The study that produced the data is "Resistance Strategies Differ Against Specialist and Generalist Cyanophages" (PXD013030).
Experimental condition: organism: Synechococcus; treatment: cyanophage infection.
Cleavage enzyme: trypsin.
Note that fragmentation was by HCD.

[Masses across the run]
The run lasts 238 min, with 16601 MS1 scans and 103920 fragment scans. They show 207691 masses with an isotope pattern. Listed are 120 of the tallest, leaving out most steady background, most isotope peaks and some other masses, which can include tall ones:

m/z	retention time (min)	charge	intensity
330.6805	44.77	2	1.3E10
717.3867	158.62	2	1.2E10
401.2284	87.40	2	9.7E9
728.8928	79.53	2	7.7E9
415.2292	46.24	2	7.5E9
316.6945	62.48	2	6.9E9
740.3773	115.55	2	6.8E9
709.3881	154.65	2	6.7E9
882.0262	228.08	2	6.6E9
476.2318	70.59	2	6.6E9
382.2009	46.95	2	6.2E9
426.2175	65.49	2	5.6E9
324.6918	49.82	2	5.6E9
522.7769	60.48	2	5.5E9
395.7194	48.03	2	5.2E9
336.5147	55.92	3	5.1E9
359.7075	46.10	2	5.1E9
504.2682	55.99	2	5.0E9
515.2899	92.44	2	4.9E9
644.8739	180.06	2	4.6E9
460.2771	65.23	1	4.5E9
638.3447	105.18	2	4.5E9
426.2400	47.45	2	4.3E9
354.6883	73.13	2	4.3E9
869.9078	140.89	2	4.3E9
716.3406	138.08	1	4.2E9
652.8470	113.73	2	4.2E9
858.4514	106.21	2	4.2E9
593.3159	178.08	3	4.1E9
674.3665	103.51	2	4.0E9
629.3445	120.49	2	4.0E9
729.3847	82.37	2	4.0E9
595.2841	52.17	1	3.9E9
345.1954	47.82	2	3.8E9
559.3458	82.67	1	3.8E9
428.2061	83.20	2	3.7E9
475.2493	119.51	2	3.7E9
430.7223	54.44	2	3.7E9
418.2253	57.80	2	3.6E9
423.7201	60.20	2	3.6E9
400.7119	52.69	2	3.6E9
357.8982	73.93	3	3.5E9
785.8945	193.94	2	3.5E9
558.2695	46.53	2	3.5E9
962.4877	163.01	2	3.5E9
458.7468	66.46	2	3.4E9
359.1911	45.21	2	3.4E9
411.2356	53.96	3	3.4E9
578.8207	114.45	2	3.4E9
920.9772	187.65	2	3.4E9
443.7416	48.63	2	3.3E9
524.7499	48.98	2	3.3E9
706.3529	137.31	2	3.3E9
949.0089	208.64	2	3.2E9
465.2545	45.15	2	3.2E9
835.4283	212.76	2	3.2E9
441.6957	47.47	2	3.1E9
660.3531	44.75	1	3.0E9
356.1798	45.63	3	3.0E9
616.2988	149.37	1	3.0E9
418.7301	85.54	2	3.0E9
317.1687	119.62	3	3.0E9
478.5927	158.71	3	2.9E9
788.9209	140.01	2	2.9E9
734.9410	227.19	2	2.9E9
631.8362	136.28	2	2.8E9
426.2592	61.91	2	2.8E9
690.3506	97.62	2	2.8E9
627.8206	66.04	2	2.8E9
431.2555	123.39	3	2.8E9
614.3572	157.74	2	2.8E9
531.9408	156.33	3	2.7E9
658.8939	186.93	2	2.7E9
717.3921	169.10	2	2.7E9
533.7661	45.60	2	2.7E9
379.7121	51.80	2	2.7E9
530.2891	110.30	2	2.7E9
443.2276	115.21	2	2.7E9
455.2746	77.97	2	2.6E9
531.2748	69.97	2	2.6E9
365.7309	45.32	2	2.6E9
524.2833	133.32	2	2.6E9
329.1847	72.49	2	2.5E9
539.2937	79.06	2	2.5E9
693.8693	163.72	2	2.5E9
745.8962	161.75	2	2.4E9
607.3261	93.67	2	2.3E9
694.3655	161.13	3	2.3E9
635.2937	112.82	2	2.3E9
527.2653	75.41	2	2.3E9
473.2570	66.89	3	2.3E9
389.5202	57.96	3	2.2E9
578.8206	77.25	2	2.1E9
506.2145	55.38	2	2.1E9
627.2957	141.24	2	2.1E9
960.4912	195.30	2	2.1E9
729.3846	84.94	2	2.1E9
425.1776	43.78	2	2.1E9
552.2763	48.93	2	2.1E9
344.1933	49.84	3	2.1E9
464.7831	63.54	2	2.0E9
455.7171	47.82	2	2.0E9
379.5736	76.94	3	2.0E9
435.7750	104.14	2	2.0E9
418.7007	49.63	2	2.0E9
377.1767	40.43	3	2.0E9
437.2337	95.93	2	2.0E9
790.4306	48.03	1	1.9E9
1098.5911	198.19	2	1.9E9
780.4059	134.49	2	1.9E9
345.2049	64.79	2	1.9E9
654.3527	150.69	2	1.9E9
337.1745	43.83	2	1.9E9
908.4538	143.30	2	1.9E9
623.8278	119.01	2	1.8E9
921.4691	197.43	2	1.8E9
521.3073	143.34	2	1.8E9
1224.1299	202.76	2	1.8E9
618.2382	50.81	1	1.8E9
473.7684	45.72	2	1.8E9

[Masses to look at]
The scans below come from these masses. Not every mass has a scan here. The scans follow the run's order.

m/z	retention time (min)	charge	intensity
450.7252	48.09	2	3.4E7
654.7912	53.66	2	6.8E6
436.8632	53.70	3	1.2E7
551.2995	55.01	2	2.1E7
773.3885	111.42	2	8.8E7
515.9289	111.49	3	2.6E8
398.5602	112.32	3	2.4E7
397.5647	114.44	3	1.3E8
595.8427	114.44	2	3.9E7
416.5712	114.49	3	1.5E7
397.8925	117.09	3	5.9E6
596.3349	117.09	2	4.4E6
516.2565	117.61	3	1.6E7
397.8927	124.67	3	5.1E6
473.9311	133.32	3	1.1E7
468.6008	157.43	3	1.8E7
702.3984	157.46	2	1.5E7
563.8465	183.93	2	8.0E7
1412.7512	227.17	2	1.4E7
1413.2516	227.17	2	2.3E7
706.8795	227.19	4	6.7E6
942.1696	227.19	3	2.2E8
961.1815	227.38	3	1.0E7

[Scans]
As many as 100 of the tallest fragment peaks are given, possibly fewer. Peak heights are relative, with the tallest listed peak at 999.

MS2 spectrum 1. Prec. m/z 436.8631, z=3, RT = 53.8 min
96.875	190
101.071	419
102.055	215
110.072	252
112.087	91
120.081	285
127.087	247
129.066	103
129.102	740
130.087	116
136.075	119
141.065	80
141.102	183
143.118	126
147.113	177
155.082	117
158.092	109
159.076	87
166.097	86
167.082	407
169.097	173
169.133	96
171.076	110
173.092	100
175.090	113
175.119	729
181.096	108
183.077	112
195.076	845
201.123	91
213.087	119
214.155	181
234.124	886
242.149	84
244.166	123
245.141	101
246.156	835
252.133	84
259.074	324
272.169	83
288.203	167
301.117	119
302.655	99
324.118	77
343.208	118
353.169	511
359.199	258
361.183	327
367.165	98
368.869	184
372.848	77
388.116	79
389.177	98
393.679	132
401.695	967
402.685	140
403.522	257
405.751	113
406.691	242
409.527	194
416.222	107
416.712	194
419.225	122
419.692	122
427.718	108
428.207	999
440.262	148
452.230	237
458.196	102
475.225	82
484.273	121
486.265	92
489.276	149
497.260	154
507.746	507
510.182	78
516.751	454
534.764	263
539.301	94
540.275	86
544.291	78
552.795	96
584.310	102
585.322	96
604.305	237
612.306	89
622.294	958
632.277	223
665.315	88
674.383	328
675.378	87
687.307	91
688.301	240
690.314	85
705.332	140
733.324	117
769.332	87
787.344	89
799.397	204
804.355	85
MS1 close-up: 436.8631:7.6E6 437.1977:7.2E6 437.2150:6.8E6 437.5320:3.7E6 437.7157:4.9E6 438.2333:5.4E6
Peptide: EM[+15.9949]EADLDKDAR
Posterior probability: 99%
Peak identities: 102.06 a1, 112.09 Imm-R-NH3, 158.09 y1-NH3, 175.12 y1, 181.10 y3 2+, 213.09 b2-CH4SO, 245.14 y4 2+, 246.16 y2, 259.07 b2-H2O, 302.66 y5 2+, 359.20 y6 2+, 361.18 y3, 388.12 b3-H2O, 416.71 y7 2+, 452.23 y8 2+, 489.28 y4, 507.75 y9-H2O 2+, 516.75 y9 2+, 604.31 y5

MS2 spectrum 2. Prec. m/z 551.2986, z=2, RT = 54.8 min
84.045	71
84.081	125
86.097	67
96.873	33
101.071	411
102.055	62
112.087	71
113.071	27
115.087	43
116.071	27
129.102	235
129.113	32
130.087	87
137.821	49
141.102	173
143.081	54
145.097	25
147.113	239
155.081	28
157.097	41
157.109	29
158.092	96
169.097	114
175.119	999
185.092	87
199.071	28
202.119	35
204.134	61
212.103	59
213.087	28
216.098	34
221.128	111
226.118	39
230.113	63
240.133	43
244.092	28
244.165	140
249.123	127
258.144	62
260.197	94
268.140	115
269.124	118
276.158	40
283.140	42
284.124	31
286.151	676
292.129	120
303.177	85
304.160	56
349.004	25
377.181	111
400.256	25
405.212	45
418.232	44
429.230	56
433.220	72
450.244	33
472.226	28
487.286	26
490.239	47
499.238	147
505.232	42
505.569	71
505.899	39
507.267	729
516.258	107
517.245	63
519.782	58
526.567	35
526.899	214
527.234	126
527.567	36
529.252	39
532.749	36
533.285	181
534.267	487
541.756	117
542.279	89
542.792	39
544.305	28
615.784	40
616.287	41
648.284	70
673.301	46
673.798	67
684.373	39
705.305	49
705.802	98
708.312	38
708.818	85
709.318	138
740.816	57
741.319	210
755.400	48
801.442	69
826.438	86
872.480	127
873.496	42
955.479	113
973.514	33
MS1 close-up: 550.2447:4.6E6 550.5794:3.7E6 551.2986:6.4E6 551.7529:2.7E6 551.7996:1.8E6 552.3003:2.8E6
Peptide: [+57.0215]-ATASQVSGPVK
Posterior probability: 35%
Runners-up: something else [65%]
Peak identities: 84.05 Imm-Q-NH3, 84.08 Imm-K-NH3, 101.07 a1, 129.10 y1-H2O, 130.09 y1-NH3, 147.11 y1, 202.12 a2, 212.10 b2-H2O, 230.11 b2, 283.14 b3-H2O, 400.26 y4, 487.29 y5, 801.44 y8, 872.48 y9, 955.48 b10, 973.51 y10

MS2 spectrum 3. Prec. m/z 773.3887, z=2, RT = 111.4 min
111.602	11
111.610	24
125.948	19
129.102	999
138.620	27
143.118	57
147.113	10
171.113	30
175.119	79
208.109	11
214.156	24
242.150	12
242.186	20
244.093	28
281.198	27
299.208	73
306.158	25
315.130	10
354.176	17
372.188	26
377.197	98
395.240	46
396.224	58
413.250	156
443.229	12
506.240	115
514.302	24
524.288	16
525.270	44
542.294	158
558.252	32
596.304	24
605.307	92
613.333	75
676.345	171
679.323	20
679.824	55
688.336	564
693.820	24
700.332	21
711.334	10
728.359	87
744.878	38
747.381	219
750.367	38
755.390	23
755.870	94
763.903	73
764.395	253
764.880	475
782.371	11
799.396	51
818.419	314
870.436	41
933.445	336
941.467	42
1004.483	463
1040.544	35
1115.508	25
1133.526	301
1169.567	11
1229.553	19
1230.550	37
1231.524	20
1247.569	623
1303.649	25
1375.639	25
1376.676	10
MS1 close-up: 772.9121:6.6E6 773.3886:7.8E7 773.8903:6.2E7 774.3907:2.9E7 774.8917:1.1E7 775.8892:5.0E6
Peptide: GLKNEADAAAVEAMR
Posterior probability: 99%
Peak identities: 143.12 a2, 171.11 b2, 175.12 y1, 242.15 int(AAV), 242.19 int(LK), 244.09 int(NE), 281.20 b3-H2O, 299.21 b3, 306.16 y2, 315.13 int(NEA), 354.18 int(KNE-H2O), 372.19 int(KNE), 377.20 y3, 395.24 b4-H2O, 396.22 b4-NH3, 413.25 b4, 506.24 y4, 514.30 a5, 524.29 b5-H2O, 525.27 b5-NH3, 542.29 b5, 596.30 b6-NH3, 605.31 y5, 613.33 b6, 676.35 y6, 679.82 y13-NH3 2+, 688.34 y13 2+, 711.33 b7-NH3, 728.36 b7, 744.88 y14 2+, 747.38 y7, 764.88 prec-NH3 2+, 782.37 b8-NH3, 799.40 b8, 818.42 y8, 870.44 b9, 933.45 y9, 941.47 b10, 1004.48 y10, 1040.54 b11, 1115.51 y11-H2O, 1133.53 y11, 1229.55 y12-H2O, 1230.55 y12-NH3, 1247.57 y12

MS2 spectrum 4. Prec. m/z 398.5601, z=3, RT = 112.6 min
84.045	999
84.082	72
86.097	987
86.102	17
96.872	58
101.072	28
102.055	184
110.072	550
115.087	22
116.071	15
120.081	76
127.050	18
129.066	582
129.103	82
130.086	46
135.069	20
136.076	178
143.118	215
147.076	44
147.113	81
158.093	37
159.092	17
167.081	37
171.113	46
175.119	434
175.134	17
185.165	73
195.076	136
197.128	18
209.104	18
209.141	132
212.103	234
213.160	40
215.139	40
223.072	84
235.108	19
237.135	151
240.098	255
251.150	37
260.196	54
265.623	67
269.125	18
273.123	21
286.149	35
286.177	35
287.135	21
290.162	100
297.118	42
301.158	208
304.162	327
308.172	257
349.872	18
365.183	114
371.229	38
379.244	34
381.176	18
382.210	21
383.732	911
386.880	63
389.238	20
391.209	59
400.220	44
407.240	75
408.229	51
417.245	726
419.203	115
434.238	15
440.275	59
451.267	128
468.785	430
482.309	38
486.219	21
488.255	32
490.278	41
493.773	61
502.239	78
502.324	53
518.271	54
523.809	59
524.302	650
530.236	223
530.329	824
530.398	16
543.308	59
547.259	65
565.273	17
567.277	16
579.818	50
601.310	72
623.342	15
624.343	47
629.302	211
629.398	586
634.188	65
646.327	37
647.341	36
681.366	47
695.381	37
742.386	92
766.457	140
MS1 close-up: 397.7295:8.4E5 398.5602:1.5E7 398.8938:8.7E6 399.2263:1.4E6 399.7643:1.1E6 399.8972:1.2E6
Peptide: EQGIHVLLER
Posterior probability: 99%
Peak identities: 84.05 Imm-E-H2O, 86.10 Imm-L/I, 101.07 Imm-Q, 102.06 a1, 110.07 Imm-H, 143.12 int(GI-CO), 158.09 y1-NH3, 171.11 int(GI), 175.12 y1, 185.17 int(VL-CO), 209.14 int(HV-CO), 213.16 int(VL), 237.14 int(HV), 240.10 b2-H2O, 251.15 int(IH), 286.15 y2-H2O, 287.14 a3, 297.12 b3-H2O, 304.16 y2, 308.17 int(GIH), 383.73 y6 2+, 400.22 y3-NH3, 407.24 int(GIHV), 417.25 y3, 440.28 y7 2+, 468.79 y8 2+, 523.81 y9-H2O 2+, 524.30 y9-NH3 2+, 530.33 y4, 547.26 b5-H2O, 565.27 b5, 629.40 y5, 646.33 b6-H2O, 766.46 y6

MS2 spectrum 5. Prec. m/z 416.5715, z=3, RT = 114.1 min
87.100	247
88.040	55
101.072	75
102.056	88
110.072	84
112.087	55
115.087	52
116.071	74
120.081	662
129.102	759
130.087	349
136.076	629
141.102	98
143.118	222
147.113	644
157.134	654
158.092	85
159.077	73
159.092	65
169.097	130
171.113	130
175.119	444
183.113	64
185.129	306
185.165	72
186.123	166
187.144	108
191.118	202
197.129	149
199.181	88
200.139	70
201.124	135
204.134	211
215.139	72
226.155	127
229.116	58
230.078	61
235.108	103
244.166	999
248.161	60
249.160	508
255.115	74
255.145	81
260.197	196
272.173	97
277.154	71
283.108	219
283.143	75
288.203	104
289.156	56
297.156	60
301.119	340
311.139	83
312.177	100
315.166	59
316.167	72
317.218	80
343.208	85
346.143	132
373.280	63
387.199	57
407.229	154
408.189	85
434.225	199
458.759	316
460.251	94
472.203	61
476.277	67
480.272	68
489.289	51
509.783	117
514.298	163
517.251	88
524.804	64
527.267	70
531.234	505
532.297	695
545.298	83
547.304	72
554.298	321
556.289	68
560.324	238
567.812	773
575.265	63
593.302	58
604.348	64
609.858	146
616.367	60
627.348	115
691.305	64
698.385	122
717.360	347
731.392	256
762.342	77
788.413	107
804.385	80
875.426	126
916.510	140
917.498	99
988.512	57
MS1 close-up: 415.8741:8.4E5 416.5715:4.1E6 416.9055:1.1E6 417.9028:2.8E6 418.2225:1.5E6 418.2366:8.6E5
Peptide: LAFK[+57.0215]DNELIK
Posterior probability: 65%
Runners-up: LAFKD[+57.0215]NELIK [5%]; something else [30%]
Localization is not certain.
Peak identities for the first candidate: 88.04 Imm-D, 102.06 Imm-E, 120.08 Imm-F, 129.10 y1-H2O, 130.09 y1-NH3, 147.11 y1, 157.13 a2, 185.13 b2, 187.14 y3 2+, 260.20 y2, 373.28 y3, 458.76 y7 2+, 472.20 int(DNEL), 532.30 y8 2+, 567.81 y9 2+, 616.37 y5, 731.39 y6, 875.43 b7, 916.51 y7, 988.51 b8

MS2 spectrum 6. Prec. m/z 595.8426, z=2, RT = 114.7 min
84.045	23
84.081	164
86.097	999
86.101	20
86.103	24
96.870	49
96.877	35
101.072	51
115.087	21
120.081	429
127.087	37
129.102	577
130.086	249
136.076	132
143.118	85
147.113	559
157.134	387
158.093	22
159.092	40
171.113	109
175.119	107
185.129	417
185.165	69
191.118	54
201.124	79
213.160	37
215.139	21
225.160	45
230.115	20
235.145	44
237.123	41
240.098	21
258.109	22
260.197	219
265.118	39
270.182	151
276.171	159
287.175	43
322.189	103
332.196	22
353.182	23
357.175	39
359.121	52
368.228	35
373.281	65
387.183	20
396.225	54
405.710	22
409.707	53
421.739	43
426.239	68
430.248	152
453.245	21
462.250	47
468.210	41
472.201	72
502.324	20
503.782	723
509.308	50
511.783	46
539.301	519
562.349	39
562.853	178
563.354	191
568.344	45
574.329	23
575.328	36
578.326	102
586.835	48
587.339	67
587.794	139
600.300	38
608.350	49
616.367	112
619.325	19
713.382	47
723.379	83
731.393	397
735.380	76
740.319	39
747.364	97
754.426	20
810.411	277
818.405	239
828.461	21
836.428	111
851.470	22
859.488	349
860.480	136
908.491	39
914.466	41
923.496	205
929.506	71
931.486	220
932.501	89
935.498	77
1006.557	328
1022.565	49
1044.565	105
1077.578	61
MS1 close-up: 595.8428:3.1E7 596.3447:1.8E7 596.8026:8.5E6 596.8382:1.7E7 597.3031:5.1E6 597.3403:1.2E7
Peptide: LAFKDNELIK
Posterior probability: 99%
Peak identities: 84.05 Imm-E-H2O, 84.08 Imm-K-NH3, 86.10 Imm-L/I, 120.08 Imm-F, 129.10 y1-H2O, 130.09 y1-NH3, 147.11 y1, 157.13 a2, 185.13 b2, 260.20 y2, 276.17 int(FK), 332.20 b3, 357.18 int(NEL), 359.12 int(DNE), 373.28 y3, 409.71 b7 2+, 421.74 y7-NH3 2+, 430.25 y7 2+, 472.20 int(DNEL), 502.32 y4, 503.78 y8 2+, 539.30 y9 2+, 586.84 prec-H2O 2+, 587.34 prec-H2O 2+ 13C, 616.37 y5, 713.38 y6-H2O, 731.39 y6, 818.41 b7, 859.49 y7, 914.47 b8-NH3, 931.49 b8, 1006.56 y8, 1044.57 b9

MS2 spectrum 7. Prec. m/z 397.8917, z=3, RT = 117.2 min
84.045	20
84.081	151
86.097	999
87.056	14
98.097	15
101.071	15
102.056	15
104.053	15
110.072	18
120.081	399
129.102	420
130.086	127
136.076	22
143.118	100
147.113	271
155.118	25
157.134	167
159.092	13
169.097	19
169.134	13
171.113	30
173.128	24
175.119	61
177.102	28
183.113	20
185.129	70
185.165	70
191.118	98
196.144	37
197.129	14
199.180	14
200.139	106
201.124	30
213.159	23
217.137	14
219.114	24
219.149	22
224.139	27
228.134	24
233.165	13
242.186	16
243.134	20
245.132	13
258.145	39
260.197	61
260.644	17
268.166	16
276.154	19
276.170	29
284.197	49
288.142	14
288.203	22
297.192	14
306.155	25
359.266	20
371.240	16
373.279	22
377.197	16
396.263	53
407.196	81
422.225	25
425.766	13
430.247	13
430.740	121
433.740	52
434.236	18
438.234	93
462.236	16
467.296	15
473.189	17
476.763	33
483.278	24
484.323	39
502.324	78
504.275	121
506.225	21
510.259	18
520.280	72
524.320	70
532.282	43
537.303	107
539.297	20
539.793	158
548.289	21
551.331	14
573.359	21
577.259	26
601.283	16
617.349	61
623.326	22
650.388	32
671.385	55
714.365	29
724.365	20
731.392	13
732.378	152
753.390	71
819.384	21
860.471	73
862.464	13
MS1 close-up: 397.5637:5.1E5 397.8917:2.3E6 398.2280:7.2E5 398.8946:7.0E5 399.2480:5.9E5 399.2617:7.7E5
Compared with scan 6, the neutral mass is about 0.98 Da heavier. Shared peaks include scan 6's b2, y1, y2, y3 and y4. Moved by the same mass, divided by the ion's charge: scan 6's b7 to 819.38, y5 to 617.35, y6 to 732.38, y7 to 860.47, y7 2+ to 430.74.
Peptide: LAFKDN[+0.9840]ELIK
Posterior probability: 99%
Peak identities: 84.05 Imm-E-H2O, 84.08 Imm-K-NH3, 86.10 Imm-L/I, 102.06 Imm-E, 120.08 Imm-F, 129.10 y1-H2O, 130.09 y1-NH3, 147.11 y1, 157.13 a2, 185.13 b2, 191.12 int(AF-CO), 219.11 int(AF), 242.19 y2-H2O, 243.13 int(EL), 260.20 y2, 276.17 int(FK), 373.28 y3, 422.23 y7-NH3 2+, 430.74 y7 2+, 462.24 int(AFKD), 473.19 int(DN[+0.9840]EL), 502.32 y4, 504.28 y8 2+, 506.23 int(FKDN[+0.9840]), 539.79 y9 2+, 617.35 y5, 714.37 y6-H2O, 732.38 y6, 819.38 b7, 860.47 y7

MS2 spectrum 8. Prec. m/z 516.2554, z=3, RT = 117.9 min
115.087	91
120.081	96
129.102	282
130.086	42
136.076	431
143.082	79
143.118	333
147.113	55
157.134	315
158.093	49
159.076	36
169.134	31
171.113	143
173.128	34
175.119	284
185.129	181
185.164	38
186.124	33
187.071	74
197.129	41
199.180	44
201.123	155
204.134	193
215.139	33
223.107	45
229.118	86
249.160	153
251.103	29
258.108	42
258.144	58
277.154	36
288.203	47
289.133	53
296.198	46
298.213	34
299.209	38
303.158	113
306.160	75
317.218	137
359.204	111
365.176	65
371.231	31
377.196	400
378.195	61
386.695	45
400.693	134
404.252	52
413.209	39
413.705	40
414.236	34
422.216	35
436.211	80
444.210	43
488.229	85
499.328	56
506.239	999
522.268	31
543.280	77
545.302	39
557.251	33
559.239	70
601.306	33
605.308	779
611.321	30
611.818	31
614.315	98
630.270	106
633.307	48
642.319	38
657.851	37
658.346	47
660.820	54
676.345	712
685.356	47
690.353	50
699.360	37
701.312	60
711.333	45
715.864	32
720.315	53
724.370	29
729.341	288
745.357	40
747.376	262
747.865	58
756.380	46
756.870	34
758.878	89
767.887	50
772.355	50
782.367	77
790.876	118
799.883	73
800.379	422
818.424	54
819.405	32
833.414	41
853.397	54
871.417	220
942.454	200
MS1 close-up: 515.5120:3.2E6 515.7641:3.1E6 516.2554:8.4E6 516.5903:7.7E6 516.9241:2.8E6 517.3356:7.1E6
Compared with scan 3, this peptide measures about 0.98 Da heavier. Recurring here: that scan's y1, y2, y3, y4, y5, y6, y7 and y8. Moved by the same mass: scan 3's b4 to 414.24, b5 to 543.28, b6 to 614.32, b7 to 729.34, b8 to 800.38.
Peptide: GLKN[+0.9840]EADAAAVEAMR
Posterior probability: 99%
Peak identities: 115.09 int(AA-CO), 143.08 int(AA), 143.12 a2, 158.09 y1-NH3, 159.08 int(AD-CO), 171.11 b2, 175.12 y1, 187.07 int(AD), 201.12 int(VE-CO), 229.12 int(VE), 258.11 int(ADA), 289.13 y2-NH3, 299.21 b3, 303.16 y5 2+, 306.16 y2, 365.18 b7 2+, 377.20 y3, 400.69 b8 2+, 414.24 b4, 436.21 b9 2+, 444.21 int(KN[+0.9840]EA), 488.23 y4-H2O, 506.24 y4, 543.28 b5, 605.31 y5, 614.32 b6, 676.35 y6, 711.33 b7-H2O, 729.34 b7, 747.38 y7, 782.37 b8-H2O, 800.38 b8, 818.42 y8, 871.42 b9, 942.45 b10

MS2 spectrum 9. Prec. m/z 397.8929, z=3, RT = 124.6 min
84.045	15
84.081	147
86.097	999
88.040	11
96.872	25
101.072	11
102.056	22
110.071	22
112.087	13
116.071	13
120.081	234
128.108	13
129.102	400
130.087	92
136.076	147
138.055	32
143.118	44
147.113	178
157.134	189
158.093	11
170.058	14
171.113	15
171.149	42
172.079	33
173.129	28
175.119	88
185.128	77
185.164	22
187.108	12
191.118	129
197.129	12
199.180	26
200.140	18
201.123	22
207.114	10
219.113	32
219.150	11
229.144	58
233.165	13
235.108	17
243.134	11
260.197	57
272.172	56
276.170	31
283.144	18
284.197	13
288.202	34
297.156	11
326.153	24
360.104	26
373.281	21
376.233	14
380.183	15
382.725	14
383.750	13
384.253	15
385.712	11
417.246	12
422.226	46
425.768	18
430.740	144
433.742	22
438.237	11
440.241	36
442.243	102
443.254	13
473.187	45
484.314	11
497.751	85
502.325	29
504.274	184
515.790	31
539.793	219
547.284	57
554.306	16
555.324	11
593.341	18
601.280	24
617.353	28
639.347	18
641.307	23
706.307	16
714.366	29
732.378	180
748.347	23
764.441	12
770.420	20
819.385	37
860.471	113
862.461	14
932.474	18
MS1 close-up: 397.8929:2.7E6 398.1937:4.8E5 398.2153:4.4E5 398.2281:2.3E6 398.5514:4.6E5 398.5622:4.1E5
The same precursor as scan 7, but 7 min later. The peaks in common include scan 7's y3, y4, y5, y6, y7, y7 2+, y8 2+ and y9 2+.
Peptide: LAFKDN[+0.9840]ELIK
Posterior probability: 99%
Peak identities: 84.05 Imm-E-H2O, 84.08 Imm-K-NH3, 86.10 Imm-L/I, 88.04 Imm-D, 102.06 Imm-E, 120.08 Imm-F, 129.10 y1-H2O, 130.09 y1-NH3, 147.11 y1, 157.13 a2, 185.13 b2, 191.12 int(AF-CO), 219.11 int(AF), 243.13 int(EL), 260.20 y2, 276.17 int(FK), 360.10 int(DN[+0.9840]E), 373.28 y3, 422.23 y7-NH3 2+, 430.74 y7 2+, 473.19 int(DN[+0.9840]EL), 484.31 y4-H2O, 502.33 y4, 504.27 y8 2+, 539.79 y9 2+, 617.35 y5, 714.37 y6-H2O, 732.38 y6, 819.39 b7, 860.47 y7, 932.47 b8

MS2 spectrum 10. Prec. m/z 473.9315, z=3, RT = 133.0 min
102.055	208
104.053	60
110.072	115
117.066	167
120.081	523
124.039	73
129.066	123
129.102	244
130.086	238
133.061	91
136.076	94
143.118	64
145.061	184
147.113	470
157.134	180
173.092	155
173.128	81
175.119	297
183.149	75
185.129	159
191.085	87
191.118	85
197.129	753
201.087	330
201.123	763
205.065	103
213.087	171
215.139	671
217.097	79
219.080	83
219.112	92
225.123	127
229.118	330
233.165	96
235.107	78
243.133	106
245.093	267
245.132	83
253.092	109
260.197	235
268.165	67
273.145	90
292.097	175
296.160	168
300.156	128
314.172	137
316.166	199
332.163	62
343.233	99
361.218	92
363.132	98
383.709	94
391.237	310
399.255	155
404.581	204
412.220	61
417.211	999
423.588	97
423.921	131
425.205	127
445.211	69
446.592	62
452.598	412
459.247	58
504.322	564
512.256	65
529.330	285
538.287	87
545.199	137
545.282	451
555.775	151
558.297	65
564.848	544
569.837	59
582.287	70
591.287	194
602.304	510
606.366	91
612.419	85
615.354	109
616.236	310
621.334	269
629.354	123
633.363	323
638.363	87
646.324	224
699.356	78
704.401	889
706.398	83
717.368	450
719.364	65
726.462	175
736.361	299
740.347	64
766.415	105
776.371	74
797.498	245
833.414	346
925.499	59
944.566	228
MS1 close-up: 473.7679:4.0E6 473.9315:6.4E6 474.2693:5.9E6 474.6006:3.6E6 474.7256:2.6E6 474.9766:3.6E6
Peptide: SGM[+15.9949]ALFANLRPVK
Posterior probability: 99%
Peak identities: 104.05 Imm-M, 117.07 a2, 120.08 Imm-F, 129.10 y1-H2O, 130.09 y1-NH3, 145.06 b2, 147.11 y1, 292.10 b3, 343.23 y3, 363.13 b4, 399.26 y7 2+, 412.22 b5-CH4SO, 452.60 prec-CH4SO 3+, 529.33 y9 2+, 564.85 y10 2+, 606.37 y11-CH4SO 2+, 612.42 y5, 638.36 y11 2+, 726.46 y6, 797.50 y7, 944.57 y8
Probably mixed in: HDYEAVASDAAHGLFHR, charge 4, m/z 474.73; its peaks: 175.12 y1, 253.09 b2, 459.25 y3, 545.20 b4, 616.24 b5, 629.35 y5, 766.42 y6

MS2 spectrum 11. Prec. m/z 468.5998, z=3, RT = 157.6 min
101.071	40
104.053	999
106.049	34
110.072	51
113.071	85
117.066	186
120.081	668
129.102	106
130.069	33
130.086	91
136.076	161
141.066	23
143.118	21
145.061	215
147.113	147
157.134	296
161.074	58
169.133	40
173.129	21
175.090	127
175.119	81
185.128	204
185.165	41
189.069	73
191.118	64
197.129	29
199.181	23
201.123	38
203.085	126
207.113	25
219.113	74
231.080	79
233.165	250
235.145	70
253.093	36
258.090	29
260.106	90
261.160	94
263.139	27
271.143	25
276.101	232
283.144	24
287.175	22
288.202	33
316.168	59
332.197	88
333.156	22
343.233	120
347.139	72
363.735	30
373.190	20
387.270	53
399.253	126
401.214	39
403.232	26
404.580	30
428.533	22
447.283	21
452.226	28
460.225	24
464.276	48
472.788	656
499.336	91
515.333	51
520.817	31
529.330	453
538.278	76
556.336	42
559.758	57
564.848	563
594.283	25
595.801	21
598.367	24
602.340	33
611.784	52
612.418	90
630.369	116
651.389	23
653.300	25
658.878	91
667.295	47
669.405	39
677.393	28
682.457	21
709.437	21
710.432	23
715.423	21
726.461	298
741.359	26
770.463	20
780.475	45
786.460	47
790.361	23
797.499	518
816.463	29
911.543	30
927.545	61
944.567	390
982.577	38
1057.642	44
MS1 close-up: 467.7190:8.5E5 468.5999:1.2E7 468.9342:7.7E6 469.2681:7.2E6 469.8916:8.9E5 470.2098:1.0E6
Relative to scan 10, the neutral mass is about 16.00 Da lighter. The peaks in common include scan 10's y3, y5, y6, y7, y7 2+, y8, y9 2+ and y10 2+. Moved by the same mass, divided by the ion's charge: scan 10's b3 to 276.10, b4 to 347.14, y11 2+ to 630.37.
Peptide: SGMALFANLRPVK
Posterior probability: 99%
Peak identities: 104.05 Imm-M, 117.07 a2, 120.08 Imm-F, 129.10 y1-H2O, 130.09 y1-NH3, 145.06 b2, 147.11 y1, 157.13 int(AL-CO), 161.07 int(GM-CO), 169.13 int(PV-CO), 175.09 int(MA-CO), 185.13 int(AL), 189.07 int(GM), 191.12 int(FA-CO), 197.13 int(PV), 203.09 int(MA), 219.11 int(FA), 233.17 int(LF-CO), 258.09 b3-H2O, 260.11 int(GMA), 261.16 int(LF), 276.10 b3, 316.17 int(MAL), 332.20 int(ALF), 333.16 int(FAN), 343.23 y3, 347.14 b4, 363.74 y6 2+, 373.19 int(GMAL), 399.25 y7 2+, 403.23 int(ALFA), 460.23 b5, 464.28 y8-NH3 2+, 472.79 y8 2+, 499.34 y4, 520.82 y9-NH3 2+, 529.33 y9 2+, 556.34 y10-NH3 2+, 564.85 y10 2+, 612.42 y5, 630.37 y11 2+, 658.88 y12 2+, 709.44 y6-NH3, 726.46 y6, 780.48 y7-NH3, 797.50 y7, 927.55 y8-NH3, 944.57 y8, 1057.64 y9

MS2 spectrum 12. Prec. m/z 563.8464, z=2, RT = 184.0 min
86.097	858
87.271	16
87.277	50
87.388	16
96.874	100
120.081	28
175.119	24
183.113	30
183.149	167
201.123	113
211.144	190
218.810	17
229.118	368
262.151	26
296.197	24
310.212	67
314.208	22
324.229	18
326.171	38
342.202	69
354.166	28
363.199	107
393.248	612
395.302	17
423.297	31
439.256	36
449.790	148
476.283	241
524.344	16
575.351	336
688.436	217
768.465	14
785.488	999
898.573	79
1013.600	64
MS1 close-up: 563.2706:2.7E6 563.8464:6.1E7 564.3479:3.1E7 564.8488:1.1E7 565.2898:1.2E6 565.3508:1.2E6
Peptide: LDLPLVLTSR
Posterior probability: 99%
Peak identities: 86.10 Imm-L/I, 175.12 y1, 183.15 int(LP-CO), 201.12 a2, 211.14 int(LP), 229.12 b2, 262.15 y2, 310.21 int(PLV), 314.21 a3, 324.23 int(LPL), 326.17 int(DLP), 342.20 b3, 363.20 y3, 393.25 y7 2+, 423.30 int(LPLV), 439.26 b4, 449.79 y8 2+, 476.28 y4, 524.34 int(PLVLT), 575.35 y5, 688.44 y6, 768.47 y7-NH3, 785.49 y7, 898.57 y8, 1013.60 y9

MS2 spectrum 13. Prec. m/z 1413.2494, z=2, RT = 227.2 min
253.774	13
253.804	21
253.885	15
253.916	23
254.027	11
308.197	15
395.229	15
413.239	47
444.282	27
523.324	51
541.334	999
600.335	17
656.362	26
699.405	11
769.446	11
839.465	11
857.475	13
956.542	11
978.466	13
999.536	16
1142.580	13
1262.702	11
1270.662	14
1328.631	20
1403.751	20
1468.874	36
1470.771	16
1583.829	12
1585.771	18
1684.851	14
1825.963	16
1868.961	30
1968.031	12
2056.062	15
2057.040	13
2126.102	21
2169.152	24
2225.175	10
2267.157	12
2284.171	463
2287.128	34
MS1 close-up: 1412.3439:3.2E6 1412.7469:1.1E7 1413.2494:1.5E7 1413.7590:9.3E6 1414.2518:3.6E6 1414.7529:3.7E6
Peptide: LTASQVVSAVGEVLAERDTEIDPPLSK isolated at M+1
Posterior probability: 90%
Peak identities: 308.20 int(PPL), 395.23 int(PPLS), 413.24 int(EVLA), 444.28 y4, 523.32 y5-H2O, 541.33 y5, 600.34 b6, 656.36 y6, 699.41 b7, 769.45 y7, 839.47 b9-H2O, 857.48 b9, 956.54 b10, 999.54 y9, 1142.58 b22 2+, 1270.66 y11, 1403.75 prec-H2O 2+, 1583.83 y14, 1825.96 b18, 1868.96 y17, 1968.03 y18, 2056.06 b20, 2126.10 y20, 2169.15 b21, 2225.18 y21, 2267.16 b22-NH3, 2284.17 b22

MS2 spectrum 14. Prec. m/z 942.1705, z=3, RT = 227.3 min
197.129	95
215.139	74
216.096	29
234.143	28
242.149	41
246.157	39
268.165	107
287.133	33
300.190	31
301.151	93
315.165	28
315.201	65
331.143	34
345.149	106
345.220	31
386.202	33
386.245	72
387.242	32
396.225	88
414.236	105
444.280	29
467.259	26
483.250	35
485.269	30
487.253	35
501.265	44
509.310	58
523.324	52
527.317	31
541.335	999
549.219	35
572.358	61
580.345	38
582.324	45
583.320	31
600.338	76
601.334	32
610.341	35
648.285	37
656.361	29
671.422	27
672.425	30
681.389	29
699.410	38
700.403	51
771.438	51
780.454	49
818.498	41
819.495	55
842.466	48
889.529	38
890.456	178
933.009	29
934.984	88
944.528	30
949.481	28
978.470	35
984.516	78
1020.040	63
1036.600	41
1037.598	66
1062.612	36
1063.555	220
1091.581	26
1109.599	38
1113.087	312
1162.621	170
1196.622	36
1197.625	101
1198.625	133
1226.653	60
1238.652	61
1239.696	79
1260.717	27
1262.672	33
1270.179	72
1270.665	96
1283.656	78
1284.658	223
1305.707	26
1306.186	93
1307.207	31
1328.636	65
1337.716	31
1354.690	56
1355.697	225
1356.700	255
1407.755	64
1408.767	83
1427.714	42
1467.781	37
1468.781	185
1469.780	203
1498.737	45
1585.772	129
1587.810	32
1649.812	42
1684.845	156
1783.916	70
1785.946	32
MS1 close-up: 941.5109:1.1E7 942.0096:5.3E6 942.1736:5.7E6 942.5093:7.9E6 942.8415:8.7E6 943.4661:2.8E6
Peptide: LTASQVVSAVGEVLAERDTEIDPPLSK
Posterior probability: 99%
Peak identities: 197.13 b2-H2O, 215.14 b2, 234.14 y2, 268.17 b3-H2O, 287.13 int(ASQ), 315.17 int(SQV), 386.20 int(ASQV), 414.24 int(SQVV), 444.28 y4, 483.25 b5-H2O, 501.27 b5, 523.32 y5-H2O, 541.34 y5, 582.32 b6-H2O, 600.34 b6, 656.36 y6, 681.39 b7-H2O, 699.41 b7, 934.98 y17 2+, 984.52 y18 2+, 1020.04 y19 2+, 1063.56 y20 2+, 1113.09 y21 2+, 1162.62 y22 2+, 1226.65 y23 2+, 1270.18 y24 2+, 1270.67 y11, 1337.72 b14-NH3, 1408.77 b15-NH3

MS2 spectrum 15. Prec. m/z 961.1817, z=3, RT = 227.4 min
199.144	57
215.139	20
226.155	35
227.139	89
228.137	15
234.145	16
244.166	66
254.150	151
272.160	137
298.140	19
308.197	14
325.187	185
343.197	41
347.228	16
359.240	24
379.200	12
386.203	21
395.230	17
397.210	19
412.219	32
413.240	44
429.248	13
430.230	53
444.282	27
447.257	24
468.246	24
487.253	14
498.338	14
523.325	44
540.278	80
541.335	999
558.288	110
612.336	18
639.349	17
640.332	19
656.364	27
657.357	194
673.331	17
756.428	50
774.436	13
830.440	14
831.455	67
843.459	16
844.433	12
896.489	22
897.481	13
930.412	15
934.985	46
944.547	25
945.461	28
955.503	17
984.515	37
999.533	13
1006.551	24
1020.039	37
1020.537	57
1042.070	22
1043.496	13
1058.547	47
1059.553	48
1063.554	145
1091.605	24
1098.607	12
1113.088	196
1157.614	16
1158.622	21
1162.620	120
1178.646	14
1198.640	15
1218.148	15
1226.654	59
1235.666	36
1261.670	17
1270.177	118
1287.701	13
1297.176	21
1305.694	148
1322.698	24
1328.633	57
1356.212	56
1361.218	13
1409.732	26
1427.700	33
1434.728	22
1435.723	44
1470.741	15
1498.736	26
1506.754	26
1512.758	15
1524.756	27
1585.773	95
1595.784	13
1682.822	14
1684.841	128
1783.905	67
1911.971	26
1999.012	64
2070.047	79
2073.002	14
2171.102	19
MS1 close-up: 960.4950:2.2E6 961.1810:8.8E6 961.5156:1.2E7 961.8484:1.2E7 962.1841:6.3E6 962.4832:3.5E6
Compared with scan 14, this peptide measures about 57.03 Da heavier. Recurring here: scan 14's y17 2+, y18 2+, y19 2+, y20 2+, y21 2+, y22 2+, y23 2+ and y24 2+. Moved by the same mass: that scan's b5 to 558.29, b6 to 657.36, b7 to 756.43.
Peptide: [+57.0215]-LTASQVVSAVGEVLAERDTEIDPPLSK
Posterior probability: 85%
Runners-up: something else [15%]
Peak identities: 199.14 int(VV), 228.14 int(QV), 234.15 y2, 244.17 a2, 254.15 b2-H2O, 272.16 b2, 308.20 int(PPL), 325.19 b3-H2O, 343.20 b3, 347.23 y3, 386.20 int(ASQV), 395.23 int(PPLS), 412.22 b4-H2O, 413.24 int(EVLA), 430.23 b4, 444.28 y4, 523.33 y5-H2O, 540.28 b5-H2O, 541.34 y5, 558.29 b5, 639.35 b6-H2O, 640.33 b6-NH3, 656.36 y6, 657.36 b6, 756.43 b7, 843.46 b8, 896.49 b9-H2O, 934.99 y17 2+, 955.50 prec-NH3 3+, 984.52 y18 2+, 999.53 y9, 1020.04 y19 2+, 1020.54 y19 2+ 13C, 1063.55 y20 2+, 1113.09 y21 2+, 1162.62 y22 2+, 1218.15 y23-NH3 2+, 1226.65 y23 2+, 1270.18 y24 2+, 1297.18 y25-NH3 2+, 1305.69 y25 2+, 1356.21 y26 2+, 1470.74 y13

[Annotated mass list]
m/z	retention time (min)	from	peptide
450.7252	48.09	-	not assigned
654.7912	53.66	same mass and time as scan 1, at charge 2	EM[+15.9949]EADLDKDAR
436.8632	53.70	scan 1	EM[+15.9949]EADLDKDAR
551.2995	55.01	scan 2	[+57.0215]-ATASQVSGPVK (only a guess)
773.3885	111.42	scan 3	GLKNEADAAAVEAMR
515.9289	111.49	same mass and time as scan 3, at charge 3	GLKNEADAAAVEAMR
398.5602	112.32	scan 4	EQGIHVLLER
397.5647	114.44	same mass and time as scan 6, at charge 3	LAFKDNELIK
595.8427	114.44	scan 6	LAFKDNELIK
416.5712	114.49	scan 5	LAFK[+57.0215]DNELIK (uncertain)
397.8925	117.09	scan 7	LAFKDN[+0.9840]ELIK
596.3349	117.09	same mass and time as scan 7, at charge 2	LAFKDN[+0.9840]ELIK
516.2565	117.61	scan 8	GLKN[+0.9840]EADAAAVEAMR
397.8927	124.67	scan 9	LAFKDN[+0.9840]ELIK
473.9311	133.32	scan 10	SGM[+15.9949]ALFANLRPVK
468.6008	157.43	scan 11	SGMALFANLRPVK
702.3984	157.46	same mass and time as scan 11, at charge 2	SGMALFANLRPVK
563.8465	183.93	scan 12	LDLPLVLTSR
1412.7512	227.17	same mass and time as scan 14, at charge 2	LTASQVVSAVGEVLAERDTEIDPPLSK
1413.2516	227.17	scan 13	LTASQVVSAVGEVLAERDTEIDPPLSK isolated at M+1
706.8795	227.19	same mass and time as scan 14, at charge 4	LTASQVVSAVGEVLAERDTEIDPPLSK
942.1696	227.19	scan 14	LTASQVVSAVGEVLAERDTEIDPPLSK
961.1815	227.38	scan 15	[+57.0215]-LTASQVVSAVGEVLAERDTEIDPPLSK